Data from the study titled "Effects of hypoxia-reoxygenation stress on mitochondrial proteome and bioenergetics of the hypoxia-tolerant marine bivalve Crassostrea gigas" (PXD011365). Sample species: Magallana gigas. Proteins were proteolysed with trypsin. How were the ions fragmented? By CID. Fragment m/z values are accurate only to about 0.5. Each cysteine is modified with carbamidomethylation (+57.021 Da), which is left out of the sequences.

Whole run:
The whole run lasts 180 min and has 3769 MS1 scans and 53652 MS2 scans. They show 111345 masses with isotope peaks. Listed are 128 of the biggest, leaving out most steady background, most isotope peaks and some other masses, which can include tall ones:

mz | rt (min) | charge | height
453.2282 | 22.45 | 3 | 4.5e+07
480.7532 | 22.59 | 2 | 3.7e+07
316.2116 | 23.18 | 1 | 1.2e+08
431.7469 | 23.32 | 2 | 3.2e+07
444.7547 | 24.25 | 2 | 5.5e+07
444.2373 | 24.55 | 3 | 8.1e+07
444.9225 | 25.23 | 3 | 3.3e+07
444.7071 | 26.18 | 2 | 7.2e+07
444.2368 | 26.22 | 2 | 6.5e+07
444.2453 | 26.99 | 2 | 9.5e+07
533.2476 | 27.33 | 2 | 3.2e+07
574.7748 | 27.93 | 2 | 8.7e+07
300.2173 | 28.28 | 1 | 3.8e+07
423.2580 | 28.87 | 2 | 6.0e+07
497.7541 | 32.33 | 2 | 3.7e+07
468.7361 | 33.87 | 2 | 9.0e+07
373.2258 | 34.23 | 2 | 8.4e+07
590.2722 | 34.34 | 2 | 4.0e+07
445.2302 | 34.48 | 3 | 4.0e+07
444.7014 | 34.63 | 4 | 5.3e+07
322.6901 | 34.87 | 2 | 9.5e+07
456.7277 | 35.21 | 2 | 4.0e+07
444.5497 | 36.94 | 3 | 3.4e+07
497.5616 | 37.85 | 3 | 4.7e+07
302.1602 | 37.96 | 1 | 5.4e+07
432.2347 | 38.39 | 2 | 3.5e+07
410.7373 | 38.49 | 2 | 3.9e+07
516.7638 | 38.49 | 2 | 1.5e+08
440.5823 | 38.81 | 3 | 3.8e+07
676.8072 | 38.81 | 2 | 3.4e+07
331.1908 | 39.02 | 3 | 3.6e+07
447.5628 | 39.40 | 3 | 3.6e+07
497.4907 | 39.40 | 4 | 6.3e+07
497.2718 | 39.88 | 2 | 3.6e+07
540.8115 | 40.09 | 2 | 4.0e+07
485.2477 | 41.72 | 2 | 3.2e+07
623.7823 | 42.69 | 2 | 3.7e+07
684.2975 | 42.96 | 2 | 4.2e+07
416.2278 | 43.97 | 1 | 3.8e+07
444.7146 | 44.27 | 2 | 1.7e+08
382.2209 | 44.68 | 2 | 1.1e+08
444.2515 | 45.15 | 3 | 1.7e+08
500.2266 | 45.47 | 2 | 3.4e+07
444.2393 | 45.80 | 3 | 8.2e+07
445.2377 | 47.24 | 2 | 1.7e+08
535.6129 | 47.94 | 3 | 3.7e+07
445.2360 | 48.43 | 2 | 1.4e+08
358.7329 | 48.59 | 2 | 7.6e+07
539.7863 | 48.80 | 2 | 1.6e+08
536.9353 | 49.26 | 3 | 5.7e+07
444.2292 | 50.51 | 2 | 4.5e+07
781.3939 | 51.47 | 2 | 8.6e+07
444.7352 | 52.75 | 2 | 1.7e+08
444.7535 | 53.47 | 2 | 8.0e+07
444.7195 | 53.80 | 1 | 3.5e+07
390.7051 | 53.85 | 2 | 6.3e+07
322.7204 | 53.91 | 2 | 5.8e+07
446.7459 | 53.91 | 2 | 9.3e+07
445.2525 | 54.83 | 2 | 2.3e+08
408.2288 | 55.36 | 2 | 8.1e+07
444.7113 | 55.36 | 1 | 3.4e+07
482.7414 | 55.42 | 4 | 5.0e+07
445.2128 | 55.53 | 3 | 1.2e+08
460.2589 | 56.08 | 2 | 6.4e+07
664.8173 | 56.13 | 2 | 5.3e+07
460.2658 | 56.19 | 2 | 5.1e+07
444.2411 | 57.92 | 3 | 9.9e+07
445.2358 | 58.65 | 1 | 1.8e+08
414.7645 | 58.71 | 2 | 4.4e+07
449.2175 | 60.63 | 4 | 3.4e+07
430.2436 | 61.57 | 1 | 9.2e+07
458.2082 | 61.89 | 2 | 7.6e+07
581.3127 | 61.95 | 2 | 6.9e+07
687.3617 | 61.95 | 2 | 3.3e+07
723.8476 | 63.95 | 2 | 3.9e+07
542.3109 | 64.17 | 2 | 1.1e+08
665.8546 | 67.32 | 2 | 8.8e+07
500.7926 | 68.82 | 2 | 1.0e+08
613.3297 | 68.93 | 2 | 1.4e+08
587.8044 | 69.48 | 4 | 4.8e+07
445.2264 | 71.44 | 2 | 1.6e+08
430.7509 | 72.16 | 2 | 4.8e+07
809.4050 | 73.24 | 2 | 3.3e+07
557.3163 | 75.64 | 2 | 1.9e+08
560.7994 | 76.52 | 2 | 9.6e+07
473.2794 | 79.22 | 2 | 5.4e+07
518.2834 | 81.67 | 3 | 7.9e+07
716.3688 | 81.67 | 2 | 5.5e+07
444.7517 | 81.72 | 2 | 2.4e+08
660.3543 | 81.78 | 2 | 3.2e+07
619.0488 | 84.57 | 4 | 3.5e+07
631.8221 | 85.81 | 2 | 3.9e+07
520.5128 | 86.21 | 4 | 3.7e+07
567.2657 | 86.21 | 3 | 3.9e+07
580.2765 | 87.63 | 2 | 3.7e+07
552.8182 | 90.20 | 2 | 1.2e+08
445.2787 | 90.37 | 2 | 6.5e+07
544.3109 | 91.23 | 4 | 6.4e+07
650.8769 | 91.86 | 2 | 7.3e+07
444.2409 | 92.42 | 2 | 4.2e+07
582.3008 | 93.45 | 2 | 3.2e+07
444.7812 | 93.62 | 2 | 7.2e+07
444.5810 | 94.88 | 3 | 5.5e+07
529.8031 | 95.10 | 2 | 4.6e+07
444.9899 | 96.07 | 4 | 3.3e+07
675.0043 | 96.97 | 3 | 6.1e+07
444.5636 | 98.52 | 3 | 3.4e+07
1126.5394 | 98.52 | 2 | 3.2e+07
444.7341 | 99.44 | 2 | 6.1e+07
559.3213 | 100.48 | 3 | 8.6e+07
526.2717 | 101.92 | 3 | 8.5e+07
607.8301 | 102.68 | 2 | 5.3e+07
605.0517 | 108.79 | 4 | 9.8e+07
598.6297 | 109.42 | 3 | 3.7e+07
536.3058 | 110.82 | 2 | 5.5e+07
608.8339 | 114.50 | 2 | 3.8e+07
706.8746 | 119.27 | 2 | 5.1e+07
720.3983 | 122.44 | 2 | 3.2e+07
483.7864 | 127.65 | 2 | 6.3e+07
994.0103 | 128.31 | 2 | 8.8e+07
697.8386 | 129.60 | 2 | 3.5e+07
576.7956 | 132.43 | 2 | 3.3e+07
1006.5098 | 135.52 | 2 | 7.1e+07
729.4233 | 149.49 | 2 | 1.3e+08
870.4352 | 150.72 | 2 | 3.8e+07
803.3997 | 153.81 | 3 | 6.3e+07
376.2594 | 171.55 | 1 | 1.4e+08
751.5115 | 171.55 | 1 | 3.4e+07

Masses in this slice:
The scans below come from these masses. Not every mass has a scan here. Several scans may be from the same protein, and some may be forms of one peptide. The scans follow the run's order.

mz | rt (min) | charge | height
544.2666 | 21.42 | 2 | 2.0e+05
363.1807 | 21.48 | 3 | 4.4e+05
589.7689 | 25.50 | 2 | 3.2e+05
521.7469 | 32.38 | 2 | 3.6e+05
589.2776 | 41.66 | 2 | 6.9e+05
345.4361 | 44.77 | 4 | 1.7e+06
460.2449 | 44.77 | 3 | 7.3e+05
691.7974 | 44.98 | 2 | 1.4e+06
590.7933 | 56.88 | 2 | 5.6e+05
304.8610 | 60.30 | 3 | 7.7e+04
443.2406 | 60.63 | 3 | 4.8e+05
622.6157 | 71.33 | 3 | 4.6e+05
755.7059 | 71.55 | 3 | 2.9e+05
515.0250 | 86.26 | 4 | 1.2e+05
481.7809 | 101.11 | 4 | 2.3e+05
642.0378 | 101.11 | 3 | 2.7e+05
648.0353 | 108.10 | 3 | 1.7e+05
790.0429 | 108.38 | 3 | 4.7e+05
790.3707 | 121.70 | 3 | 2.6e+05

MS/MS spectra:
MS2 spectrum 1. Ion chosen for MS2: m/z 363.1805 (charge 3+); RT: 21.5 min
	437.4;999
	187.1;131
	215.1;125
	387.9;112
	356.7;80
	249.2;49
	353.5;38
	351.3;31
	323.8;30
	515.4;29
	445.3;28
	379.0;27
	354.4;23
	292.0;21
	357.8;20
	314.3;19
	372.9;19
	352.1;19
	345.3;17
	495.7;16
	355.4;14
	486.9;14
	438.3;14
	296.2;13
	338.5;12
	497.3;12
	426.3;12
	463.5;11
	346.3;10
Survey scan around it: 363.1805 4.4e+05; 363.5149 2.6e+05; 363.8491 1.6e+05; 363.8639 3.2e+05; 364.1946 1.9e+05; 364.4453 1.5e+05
Peak identities:
437.4 y8++
187.1 a2
215.1 b2
387.9 y7++
323.8 y6++
292.0 y8+++
Interpretation: DVVQYGHGGR - high

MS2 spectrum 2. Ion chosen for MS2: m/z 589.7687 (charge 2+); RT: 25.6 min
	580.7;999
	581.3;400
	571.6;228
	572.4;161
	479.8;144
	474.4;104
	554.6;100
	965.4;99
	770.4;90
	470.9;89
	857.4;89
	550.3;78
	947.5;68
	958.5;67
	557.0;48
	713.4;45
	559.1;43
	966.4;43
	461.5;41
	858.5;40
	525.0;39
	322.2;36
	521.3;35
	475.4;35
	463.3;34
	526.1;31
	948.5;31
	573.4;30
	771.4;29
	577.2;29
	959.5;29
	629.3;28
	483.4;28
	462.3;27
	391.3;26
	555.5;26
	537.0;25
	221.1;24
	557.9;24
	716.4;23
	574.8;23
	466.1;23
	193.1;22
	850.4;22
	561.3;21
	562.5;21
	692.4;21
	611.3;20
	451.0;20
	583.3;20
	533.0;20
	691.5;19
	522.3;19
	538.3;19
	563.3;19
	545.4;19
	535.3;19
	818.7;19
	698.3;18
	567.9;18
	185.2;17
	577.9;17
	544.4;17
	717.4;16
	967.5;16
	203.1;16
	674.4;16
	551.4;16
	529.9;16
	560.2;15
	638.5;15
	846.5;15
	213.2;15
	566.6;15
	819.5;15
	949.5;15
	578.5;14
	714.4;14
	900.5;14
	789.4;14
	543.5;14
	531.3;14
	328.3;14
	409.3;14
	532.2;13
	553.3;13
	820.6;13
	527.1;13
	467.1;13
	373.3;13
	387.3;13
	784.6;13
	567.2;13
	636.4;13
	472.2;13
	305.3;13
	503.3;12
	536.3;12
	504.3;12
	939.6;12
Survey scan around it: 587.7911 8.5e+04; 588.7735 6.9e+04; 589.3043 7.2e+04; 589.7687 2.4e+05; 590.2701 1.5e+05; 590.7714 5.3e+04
Peak identities:
580.7 parent-H2O++
479.8 y10++
770.4 y8
470.9 y10-H2O++
857.4 y9
550.3 y6
958.5 y10
713.4 y7
858.5 y9 13C
322.2 b3
463.3 y5
771.4 y8 13C
959.5 y10 13C
629.3 b6
391.3 b4-H2O
221.1 b2
716.4 b7
466.1 b5
193.1 a2
561.3 y11++
611.3 b6-H2O
551.4 y6 13C
714.4 y7 13C
Interpretation: GYTSGYSGTGTK - high

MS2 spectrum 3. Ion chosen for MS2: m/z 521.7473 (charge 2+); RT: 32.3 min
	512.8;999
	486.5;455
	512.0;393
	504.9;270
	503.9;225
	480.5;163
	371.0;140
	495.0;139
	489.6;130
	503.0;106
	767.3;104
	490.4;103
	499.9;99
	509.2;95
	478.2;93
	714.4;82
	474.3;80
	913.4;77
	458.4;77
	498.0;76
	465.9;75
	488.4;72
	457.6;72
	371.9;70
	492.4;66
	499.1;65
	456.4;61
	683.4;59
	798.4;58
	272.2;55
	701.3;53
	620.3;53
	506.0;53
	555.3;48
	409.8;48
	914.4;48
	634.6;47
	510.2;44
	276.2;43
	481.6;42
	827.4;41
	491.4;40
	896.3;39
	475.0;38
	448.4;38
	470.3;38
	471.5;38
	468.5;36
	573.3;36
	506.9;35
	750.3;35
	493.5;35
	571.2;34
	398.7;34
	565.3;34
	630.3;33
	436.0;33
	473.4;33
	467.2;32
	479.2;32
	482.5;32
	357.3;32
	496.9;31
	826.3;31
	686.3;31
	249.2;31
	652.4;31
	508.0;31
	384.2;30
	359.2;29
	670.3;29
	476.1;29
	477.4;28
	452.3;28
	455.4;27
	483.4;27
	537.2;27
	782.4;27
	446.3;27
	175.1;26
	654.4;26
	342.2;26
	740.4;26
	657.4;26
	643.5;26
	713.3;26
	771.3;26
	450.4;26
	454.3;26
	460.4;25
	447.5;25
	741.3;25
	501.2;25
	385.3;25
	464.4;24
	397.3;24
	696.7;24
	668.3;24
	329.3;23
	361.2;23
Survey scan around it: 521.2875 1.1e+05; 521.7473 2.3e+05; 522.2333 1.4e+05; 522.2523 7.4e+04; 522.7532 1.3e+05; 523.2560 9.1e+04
Peak identities: nothing assigned
Interpretation: no confident match

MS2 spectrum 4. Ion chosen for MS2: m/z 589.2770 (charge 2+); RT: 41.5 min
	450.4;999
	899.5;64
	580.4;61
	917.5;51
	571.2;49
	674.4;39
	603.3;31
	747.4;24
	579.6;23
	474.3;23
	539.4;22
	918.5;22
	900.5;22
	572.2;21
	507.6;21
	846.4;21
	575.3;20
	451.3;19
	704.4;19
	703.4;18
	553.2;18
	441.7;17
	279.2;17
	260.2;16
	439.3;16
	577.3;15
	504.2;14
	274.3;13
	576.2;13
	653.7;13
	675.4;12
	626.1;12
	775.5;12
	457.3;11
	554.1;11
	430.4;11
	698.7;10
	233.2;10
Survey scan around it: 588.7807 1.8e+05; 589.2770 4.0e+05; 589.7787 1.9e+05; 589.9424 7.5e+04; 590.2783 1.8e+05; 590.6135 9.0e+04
Peak identities:
450.4 y8++
899.5 y8
580.4 parent-H2O++
674.4 y6
603.3 y5
747.4 a7
474.3 y4
900.5 y8 13C
704.4 b6
675.4 y6 13C
Interpretation: YDPQAEAEVR - high

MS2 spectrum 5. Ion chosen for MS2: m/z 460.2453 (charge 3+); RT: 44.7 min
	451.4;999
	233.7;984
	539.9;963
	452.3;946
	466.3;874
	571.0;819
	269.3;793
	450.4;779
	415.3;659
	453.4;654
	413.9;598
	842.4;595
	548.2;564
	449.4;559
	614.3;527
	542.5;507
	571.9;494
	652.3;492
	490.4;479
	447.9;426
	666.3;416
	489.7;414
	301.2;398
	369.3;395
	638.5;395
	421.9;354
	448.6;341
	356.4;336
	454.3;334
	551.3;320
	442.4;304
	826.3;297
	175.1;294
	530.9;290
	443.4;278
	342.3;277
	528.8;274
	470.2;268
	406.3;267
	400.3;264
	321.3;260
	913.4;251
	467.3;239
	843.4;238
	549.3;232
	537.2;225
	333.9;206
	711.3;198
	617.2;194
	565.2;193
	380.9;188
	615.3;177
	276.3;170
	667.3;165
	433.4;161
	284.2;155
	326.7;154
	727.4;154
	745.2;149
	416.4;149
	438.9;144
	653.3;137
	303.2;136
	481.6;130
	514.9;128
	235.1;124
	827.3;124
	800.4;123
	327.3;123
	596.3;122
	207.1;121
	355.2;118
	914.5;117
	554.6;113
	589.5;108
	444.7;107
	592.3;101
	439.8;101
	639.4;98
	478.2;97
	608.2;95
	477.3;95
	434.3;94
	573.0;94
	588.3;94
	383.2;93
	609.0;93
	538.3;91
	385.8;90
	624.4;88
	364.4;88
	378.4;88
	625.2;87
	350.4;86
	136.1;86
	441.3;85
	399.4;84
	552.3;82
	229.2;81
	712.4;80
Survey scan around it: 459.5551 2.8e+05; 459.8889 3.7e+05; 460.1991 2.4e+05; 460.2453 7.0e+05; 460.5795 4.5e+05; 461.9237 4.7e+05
Peak identities:
539.9 y10++
466.3 y4
842.4 b7
614.3 b5
652.3 y6
490.4 y9++
301.2 b2
369.3 y3
421.9 b7++
175.1 y1
400.3 b3
913.4 b8
467.3 y4 13C
843.4 b7 13C
537.2 y5
615.3 b5 13C
326.7 y6++
727.4 b6
653.3 y6 13C
596.3 b5-H2O
914.5 b8 13C
383.2 y7++
538.3 y5 13C
364.4 b6++
Interpretation: YHVTIIDAPGHR - high

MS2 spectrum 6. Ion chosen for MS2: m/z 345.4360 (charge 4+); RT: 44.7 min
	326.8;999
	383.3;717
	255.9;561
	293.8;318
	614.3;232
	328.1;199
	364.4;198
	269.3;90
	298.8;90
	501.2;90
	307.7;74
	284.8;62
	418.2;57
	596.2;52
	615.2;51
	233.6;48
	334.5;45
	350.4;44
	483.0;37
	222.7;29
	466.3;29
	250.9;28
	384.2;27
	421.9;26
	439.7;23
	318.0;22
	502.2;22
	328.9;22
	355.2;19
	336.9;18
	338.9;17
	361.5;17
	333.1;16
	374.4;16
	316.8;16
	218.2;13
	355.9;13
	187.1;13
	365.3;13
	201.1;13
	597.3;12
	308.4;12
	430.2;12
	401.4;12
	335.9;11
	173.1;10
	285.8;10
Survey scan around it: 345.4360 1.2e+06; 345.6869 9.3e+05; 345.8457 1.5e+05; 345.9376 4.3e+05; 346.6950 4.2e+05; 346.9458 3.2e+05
The same neutral mass as scan 5, at another charge and at about the same time. Recurring here: scan 5's b5, b6++, b7++, y4, y6++ and y7++.
Peak identities:
326.8 y6++
383.3 y7++
255.9 y7+++
293.8 y8+++
614.3 b5
364.4 b6++
269.3 y5++
298.8 b5-H2O++
501.2 b4
307.7 b5++
596.2 b5-H2O
615.2 b5 13C
233.6 y4++
466.3 y4
421.9 b7++
439.7 y8++
502.2 b4 13C
597.3 b5-H2O 13C
Interpretation: YHVTIIDAPGHR - high

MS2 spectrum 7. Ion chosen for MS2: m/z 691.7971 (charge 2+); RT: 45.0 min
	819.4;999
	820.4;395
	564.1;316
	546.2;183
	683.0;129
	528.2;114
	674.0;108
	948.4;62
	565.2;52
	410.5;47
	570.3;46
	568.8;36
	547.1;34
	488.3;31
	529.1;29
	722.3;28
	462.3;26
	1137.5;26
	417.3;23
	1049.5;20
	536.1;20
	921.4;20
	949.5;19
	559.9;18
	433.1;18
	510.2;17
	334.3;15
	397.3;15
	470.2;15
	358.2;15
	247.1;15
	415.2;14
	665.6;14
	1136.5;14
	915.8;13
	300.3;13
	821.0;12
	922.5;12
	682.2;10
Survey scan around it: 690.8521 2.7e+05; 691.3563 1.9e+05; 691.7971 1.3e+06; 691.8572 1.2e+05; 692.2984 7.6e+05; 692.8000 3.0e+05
Peak identities:
819.4 y7
820.4 y7 13C
564.1 b5
546.2 b5-H2O
683.0 parent-H2O++
948.4 y8
565.2 b5 13C
410.5 y7++
568.8 y10++
547.1 b5-H2O 13C
722.3 y6
462.3 y4
1137.5 b10
417.3 b4-H2O
921.4 b8
949.5 y8 13C
922.5 b8 13C
Interpretation: MDSTEPPYSEAR - high

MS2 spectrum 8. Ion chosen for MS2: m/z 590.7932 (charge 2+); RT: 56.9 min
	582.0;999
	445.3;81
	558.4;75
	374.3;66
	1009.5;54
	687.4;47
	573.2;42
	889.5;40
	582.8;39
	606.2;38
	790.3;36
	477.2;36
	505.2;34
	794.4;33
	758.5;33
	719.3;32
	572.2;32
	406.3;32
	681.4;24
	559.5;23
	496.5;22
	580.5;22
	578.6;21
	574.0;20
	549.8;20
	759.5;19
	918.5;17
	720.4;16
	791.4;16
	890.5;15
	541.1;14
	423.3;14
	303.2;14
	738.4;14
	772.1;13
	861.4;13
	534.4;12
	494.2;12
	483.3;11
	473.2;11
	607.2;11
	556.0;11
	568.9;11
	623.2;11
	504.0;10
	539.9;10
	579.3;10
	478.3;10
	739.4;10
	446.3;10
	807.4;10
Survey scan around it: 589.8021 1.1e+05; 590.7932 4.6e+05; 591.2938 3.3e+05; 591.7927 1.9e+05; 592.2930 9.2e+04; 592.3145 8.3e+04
Peak identities:
582.0 parent-H2O++
445.3 y4
558.4 y5
374.3 y3
687.4 y6
889.5 y8
606.2 b5-NH3
790.3 b7-NH3
477.2 b4-NH3
758.5 y7
719.3 b6-NH3
406.3 b3-NH3
559.5 y5 13C
759.5 y7 13C
720.4 b6-NH3 13C
791.4 b7-NH3 13C
890.5 y8 13C
607.2 b5-NH3 13C
478.3 b4-NH3 13C
446.3 y4 13C
Interpretation: QYMAELAAQR - high

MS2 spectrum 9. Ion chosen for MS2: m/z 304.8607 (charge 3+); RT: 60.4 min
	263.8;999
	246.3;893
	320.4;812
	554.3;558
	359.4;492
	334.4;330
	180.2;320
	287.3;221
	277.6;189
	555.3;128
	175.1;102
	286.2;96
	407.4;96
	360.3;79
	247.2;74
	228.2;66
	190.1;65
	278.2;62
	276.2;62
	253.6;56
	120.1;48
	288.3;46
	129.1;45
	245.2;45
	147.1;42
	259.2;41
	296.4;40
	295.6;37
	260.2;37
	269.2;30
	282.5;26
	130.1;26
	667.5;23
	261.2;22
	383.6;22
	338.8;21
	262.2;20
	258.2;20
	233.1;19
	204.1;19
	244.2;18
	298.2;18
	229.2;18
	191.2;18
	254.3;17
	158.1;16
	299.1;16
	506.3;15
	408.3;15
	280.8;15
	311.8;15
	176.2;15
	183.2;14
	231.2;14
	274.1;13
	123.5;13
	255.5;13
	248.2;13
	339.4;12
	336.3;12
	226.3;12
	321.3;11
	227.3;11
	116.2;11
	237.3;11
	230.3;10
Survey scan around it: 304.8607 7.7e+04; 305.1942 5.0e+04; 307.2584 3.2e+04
Peak identities:
246.3 y2
554.3 b5
359.4 y3
334.4 b6++
180.2 y3++
277.6 b5++
555.3 b5 13C
407.4 b4 or y7++
360.3 y3 13C
228.2 y2-H2O
253.6 y4++
120.1 F immonium
129.1 y1-H2O
147.1 y1
282.5 y5++
667.5 b6
338.8 y6++
Interpretation: VHLGFIVK - high

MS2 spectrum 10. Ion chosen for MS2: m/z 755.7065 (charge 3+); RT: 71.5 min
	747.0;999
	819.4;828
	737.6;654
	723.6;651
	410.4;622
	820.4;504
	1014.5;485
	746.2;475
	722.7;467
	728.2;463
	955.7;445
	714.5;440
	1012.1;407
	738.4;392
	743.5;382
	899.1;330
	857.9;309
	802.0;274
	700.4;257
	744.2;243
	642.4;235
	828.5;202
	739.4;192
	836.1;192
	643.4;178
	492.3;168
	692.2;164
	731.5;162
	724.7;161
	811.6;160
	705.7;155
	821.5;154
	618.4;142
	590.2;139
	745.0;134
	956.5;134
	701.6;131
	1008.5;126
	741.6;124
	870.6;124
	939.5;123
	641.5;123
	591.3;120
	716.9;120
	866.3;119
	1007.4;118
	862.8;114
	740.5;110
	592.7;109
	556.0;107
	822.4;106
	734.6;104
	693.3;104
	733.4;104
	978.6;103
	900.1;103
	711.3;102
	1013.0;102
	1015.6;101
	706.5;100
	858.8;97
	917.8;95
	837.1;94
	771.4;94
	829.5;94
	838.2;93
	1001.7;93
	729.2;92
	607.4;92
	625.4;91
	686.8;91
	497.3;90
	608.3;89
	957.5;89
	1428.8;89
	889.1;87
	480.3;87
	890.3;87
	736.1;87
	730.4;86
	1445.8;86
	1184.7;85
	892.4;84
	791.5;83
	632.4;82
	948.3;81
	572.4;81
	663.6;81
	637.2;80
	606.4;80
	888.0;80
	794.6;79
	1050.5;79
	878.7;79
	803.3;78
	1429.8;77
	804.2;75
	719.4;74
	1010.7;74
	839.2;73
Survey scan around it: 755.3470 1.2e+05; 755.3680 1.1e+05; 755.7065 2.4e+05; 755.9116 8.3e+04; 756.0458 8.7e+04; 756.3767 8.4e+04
Compared with scan 7, this peptide measures about 882.52 Da heavier. Shared peaks include that scan's y7, y7++ and y8.
Peak identities:
819.4 y7
723.6 b13++
410.4 y7++
820.4 y7 13C
1014.5 b9
955.7 y17++
1012.1 y18++
899.1 y16++
870.6 y15++
1015.6 b9 13C
625.4 b6 or y5
948.3 y8
1010.7 b18++
Interpretation: Q(deam)LIIGVNKM(ox)DSTEPPYSEAR - low; QLIIGVN(deam)KM(ox)DSTEPPYSEAR - very low; QLIIGVNKM(ox)DSTEPPYSEAR with an M+1 precursor - very low

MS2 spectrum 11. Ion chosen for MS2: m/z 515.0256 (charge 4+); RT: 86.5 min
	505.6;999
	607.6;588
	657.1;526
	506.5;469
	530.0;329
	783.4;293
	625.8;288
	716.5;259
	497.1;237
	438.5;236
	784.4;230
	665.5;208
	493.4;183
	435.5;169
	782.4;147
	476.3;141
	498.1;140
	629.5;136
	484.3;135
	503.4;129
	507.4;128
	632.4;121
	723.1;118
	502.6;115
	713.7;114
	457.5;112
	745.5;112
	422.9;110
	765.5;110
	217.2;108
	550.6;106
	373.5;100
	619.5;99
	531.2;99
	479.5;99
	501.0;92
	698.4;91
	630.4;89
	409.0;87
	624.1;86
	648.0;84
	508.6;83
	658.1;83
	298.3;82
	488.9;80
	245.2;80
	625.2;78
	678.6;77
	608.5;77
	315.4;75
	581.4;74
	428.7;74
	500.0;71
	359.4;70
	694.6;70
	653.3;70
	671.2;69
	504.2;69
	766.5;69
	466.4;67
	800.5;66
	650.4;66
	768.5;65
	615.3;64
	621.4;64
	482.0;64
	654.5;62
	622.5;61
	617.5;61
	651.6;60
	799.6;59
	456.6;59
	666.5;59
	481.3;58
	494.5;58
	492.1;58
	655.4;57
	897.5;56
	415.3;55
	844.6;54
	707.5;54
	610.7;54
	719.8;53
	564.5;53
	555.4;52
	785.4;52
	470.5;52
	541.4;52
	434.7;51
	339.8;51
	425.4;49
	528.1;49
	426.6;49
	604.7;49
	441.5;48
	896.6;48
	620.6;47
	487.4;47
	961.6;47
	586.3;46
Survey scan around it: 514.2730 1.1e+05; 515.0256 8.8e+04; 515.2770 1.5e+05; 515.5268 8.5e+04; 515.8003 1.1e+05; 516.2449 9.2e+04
Peak identities:
607.6 y10++
657.1 y11++
783.4 y6-NH3
438.5 y11+++
493.4 y8++
782.4 y6-H2O
476.3 y12+++
629.5 b12++
503.4 b5
632.4 b6
713.7 y12++
745.5 b7
422.9 b8++
373.5 b7++
479.5 b9++
800.5 y6
Interpretation: AKESSEIVLDKGTELFYK - high

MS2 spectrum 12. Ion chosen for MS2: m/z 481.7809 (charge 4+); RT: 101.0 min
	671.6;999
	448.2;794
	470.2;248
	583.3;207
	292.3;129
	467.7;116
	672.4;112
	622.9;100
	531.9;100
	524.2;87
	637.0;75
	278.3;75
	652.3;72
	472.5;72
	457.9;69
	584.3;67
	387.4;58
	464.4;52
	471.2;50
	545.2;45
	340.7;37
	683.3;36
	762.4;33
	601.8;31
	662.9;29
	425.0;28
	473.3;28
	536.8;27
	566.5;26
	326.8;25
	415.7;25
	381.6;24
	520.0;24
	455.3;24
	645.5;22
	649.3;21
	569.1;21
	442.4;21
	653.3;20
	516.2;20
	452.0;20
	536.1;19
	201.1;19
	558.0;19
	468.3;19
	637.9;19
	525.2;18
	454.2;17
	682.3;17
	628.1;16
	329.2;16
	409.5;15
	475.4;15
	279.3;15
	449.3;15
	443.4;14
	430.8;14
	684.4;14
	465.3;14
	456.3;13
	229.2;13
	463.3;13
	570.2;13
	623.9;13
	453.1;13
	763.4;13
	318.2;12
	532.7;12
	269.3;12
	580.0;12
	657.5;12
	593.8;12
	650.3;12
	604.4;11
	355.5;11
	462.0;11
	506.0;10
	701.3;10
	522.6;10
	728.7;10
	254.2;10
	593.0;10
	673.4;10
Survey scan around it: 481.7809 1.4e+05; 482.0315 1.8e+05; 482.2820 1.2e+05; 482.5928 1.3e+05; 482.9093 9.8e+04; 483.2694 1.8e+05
Peak identities:
671.6 y11++
448.2 y11+++
470.2 b4
583.3 b5
292.3 b5++
467.7 b12+++
622.9 y10++
531.9 b9++
524.2 y4
637.0 b11++
652.3 y5
584.3 b5 13C
471.2 b4 13C
653.3 y5 13C
525.2 y4 13C
Interpretation: RPTDLPLRLPLQDVYK - high

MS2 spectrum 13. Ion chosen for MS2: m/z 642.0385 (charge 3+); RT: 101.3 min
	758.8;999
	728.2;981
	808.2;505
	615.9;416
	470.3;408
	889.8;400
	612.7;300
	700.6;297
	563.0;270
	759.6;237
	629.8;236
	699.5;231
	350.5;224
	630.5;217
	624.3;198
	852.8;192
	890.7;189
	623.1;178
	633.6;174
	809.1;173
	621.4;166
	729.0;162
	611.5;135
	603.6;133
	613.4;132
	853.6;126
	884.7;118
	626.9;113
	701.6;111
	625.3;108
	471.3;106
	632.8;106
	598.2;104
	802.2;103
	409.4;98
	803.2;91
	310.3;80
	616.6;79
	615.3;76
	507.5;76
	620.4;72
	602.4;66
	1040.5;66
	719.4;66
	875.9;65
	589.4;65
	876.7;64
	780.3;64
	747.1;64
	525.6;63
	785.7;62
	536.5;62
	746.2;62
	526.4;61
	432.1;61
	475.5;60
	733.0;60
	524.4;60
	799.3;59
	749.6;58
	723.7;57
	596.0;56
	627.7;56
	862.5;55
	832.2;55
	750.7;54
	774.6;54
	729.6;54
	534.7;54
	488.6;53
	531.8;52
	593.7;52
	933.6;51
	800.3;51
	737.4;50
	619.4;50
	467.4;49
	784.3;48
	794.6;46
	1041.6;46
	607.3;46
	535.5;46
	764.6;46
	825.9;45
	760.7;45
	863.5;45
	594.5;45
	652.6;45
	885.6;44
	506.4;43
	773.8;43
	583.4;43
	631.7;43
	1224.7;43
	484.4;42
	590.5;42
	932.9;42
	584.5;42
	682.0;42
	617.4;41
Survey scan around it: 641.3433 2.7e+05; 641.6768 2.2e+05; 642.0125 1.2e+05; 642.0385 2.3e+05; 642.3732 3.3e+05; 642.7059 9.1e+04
The same neutral mass as scan 12, at another charge and at about the same time. Shared peaks include that scan's b4, b5, y4 and y10++.
Peak identities:
758.8 b13++
728.2 y12++
808.2 b14++
470.3 b4
889.8 b15++
623.1 y10++
884.7 y15++
471.3 b4 13C
409.4 y3
310.3 y2
524.4 y4
862.5 y7
583.4 b5
Interpretation: RPTDLPLRLPLQDVYK - high

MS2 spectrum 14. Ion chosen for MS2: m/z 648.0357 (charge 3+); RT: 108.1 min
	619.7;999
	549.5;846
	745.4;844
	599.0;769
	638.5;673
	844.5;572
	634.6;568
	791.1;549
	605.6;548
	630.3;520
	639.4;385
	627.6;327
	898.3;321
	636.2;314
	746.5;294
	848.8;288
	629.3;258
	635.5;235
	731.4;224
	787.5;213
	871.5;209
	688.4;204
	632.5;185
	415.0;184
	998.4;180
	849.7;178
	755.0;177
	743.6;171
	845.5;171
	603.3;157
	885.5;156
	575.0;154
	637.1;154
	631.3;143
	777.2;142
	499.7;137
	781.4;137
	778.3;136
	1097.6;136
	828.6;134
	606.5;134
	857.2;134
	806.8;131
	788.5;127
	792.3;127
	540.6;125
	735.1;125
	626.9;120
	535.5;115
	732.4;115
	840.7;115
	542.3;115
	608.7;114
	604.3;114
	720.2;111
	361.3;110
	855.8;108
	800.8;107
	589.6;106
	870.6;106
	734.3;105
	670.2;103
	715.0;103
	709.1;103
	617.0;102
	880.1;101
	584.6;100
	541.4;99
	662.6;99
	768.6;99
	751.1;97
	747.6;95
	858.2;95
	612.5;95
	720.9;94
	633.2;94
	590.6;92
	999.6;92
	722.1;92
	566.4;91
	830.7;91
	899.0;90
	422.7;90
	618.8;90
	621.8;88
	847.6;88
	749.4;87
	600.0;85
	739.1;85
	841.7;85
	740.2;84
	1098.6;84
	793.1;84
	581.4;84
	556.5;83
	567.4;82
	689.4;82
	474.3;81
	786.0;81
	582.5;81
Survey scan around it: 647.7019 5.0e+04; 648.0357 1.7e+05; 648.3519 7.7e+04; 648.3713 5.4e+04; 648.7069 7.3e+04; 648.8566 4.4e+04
Peak identities: nothing assigned
Interpretation: no peptide assigned

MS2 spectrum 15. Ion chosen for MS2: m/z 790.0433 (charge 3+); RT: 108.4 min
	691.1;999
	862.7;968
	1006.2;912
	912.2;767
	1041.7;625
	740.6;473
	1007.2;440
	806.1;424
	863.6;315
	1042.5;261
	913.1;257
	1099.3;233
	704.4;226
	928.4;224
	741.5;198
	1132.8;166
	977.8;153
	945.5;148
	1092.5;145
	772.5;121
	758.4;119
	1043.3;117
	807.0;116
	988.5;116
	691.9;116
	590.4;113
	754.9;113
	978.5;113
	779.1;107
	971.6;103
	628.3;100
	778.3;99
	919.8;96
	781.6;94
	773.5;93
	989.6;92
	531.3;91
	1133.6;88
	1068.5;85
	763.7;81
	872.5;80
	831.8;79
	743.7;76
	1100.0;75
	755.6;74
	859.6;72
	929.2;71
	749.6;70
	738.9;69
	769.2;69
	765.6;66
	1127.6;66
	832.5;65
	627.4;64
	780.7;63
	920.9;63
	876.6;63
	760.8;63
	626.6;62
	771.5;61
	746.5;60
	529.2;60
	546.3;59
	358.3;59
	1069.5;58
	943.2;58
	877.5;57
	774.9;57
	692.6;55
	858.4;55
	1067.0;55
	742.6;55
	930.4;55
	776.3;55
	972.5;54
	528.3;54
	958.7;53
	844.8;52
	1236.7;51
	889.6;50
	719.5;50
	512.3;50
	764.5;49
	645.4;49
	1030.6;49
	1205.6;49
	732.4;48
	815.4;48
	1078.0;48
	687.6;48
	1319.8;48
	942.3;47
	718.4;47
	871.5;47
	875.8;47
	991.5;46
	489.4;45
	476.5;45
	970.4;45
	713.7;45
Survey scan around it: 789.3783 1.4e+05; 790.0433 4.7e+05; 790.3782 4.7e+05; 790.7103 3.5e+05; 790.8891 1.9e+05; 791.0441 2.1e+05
Peak identities:
691.1 y12++
862.7 y15++
1006.2 y18++
912.2 y16++
1041.7 y19++
740.6 y13++
806.1 y14++
1099.3 y20++
977.8 y17++
758.4 b8
988.5 b10
971.6 y8
628.3 b7-NH3
989.6 b10 13C
1068.5 y9
1127.6 y21++
529.2 b6-NH3
546.3 b6
1069.5 y9 13C
972.5 y8 13C
645.4 b7
Interpretation: NGDAGMVLMVPSKPMCVEAFSK - high

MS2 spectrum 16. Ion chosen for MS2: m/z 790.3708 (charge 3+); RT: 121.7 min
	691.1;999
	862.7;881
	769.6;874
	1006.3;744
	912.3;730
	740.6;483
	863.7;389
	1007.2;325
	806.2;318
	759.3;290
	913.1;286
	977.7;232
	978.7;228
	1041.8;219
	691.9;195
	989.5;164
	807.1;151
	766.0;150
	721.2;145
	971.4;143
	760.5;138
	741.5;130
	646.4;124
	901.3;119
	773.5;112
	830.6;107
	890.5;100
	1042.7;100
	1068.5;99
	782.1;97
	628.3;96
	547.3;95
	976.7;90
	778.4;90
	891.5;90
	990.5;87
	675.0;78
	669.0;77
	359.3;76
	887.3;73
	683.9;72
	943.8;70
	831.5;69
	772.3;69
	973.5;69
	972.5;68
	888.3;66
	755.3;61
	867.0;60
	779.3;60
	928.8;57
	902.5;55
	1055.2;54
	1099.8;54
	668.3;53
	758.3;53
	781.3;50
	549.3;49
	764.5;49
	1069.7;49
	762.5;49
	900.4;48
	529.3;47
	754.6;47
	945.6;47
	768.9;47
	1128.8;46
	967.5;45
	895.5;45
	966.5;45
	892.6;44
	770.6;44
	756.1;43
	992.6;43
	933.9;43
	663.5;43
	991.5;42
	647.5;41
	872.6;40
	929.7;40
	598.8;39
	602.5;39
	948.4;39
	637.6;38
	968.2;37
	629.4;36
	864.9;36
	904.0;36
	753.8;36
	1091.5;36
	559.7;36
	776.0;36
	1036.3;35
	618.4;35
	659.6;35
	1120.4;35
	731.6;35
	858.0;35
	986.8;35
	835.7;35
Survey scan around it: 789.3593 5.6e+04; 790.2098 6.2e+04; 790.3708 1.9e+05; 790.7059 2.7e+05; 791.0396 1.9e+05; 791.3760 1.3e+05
Compared with scan 15, this peptide measures about 0.98 Da heavier. Shared peaks include scan 15's y12++, y13++, y14++, y15++, y16++, y17++, y18++ and y19++.
Peak identities:
691.1 y12++
862.7 y15++
1006.3 y18++
912.3 y16++
740.6 y13++
806.2 y14++
759.3 b8
977.7 y17++
1041.8 y19++
989.5 b10
971.4 y8
646.4 b7
890.5 b9
1068.5 y9 or b20++
628.3 b7-H2O
547.3 b6
990.5 b10 13C
359.3 b4
647.5 b7 13C
629.4 b7-H2O 13C
Interpretation: N(deam)GDAGMVLMVPSKPMCVEAFSK - fairly high

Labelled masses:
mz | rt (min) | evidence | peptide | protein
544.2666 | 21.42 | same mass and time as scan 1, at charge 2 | DVVQYGHGGR | Endoplasmic reticulum-Golgi intermediate compartment protein 1 (A0A8W8J218)
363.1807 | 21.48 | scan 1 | DVVQYGHGGR | Endoplasmic reticulum-Golgi intermediate compartment protein 1 (A0A8W8J218)
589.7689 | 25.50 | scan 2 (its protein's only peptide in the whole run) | GYTSGYSGTGTK | Uncharacterized protein (K1PVB4) (rests on one peptide)
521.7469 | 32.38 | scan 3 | unknown | -
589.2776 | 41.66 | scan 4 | YDPQAEAEVR | Transgelin (A0A8W8LE62)
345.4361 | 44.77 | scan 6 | YHVTIIDAPGHR | EF1-alpha
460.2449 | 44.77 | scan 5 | YHVTIIDAPGHR | EF1-alpha
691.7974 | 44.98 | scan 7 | MDSTEPPYSEAR | EF1-alpha
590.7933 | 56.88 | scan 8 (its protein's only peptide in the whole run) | QYMAELAAQR | Nephrocystin-1 (K1PVN7) (rests on one peptide)
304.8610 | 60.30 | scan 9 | VHLGFIVK | Aspartyl/asparaginy/proline hydroxylase domain-containing protein (A0A8W8NGA4)
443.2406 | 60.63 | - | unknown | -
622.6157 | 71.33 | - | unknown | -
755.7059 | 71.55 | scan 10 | Q(deam)LIIGVNKM(ox)DSTEPPYSEAR (modification uncertain) | EF1-alpha
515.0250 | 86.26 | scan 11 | AKESSEIVLDKGTELFYK | Aspartyl/asparaginy/proline hydroxylase domain-containing protein (A0A8W8NGA4)
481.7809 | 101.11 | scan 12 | RPTDLPLRLPLQDVYK | EF1-alpha
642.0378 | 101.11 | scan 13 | RPTDLPLRLPLQDVYK | EF1-alpha
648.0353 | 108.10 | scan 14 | unknown | -
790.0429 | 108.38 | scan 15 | NGDAGMVLMVPSKPMCVEAFSK | EF1-alpha
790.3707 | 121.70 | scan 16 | N(deam)GDAGMVLMVPSKPMCVEAFSK | EF1-alpha

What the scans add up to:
- Scans 5, 6, 7, 10, 12, 13, 15 and 16: 5 peptides of Elongation factor 1-alpha (EF1-alpha, Q75W48, Magallana gigas). These scans cover residues 85-96, 147-166, 240-255 and 396-417 of its 462 residues.
- Scans 9 and 11: 2 peptides of Aspartyl/asparaginy/proline hydroxylase domain-containing protein (A0A8W8NGA4, Magallana gigas). These scans cover residues 114-131 and 320-327 of its 587 residues.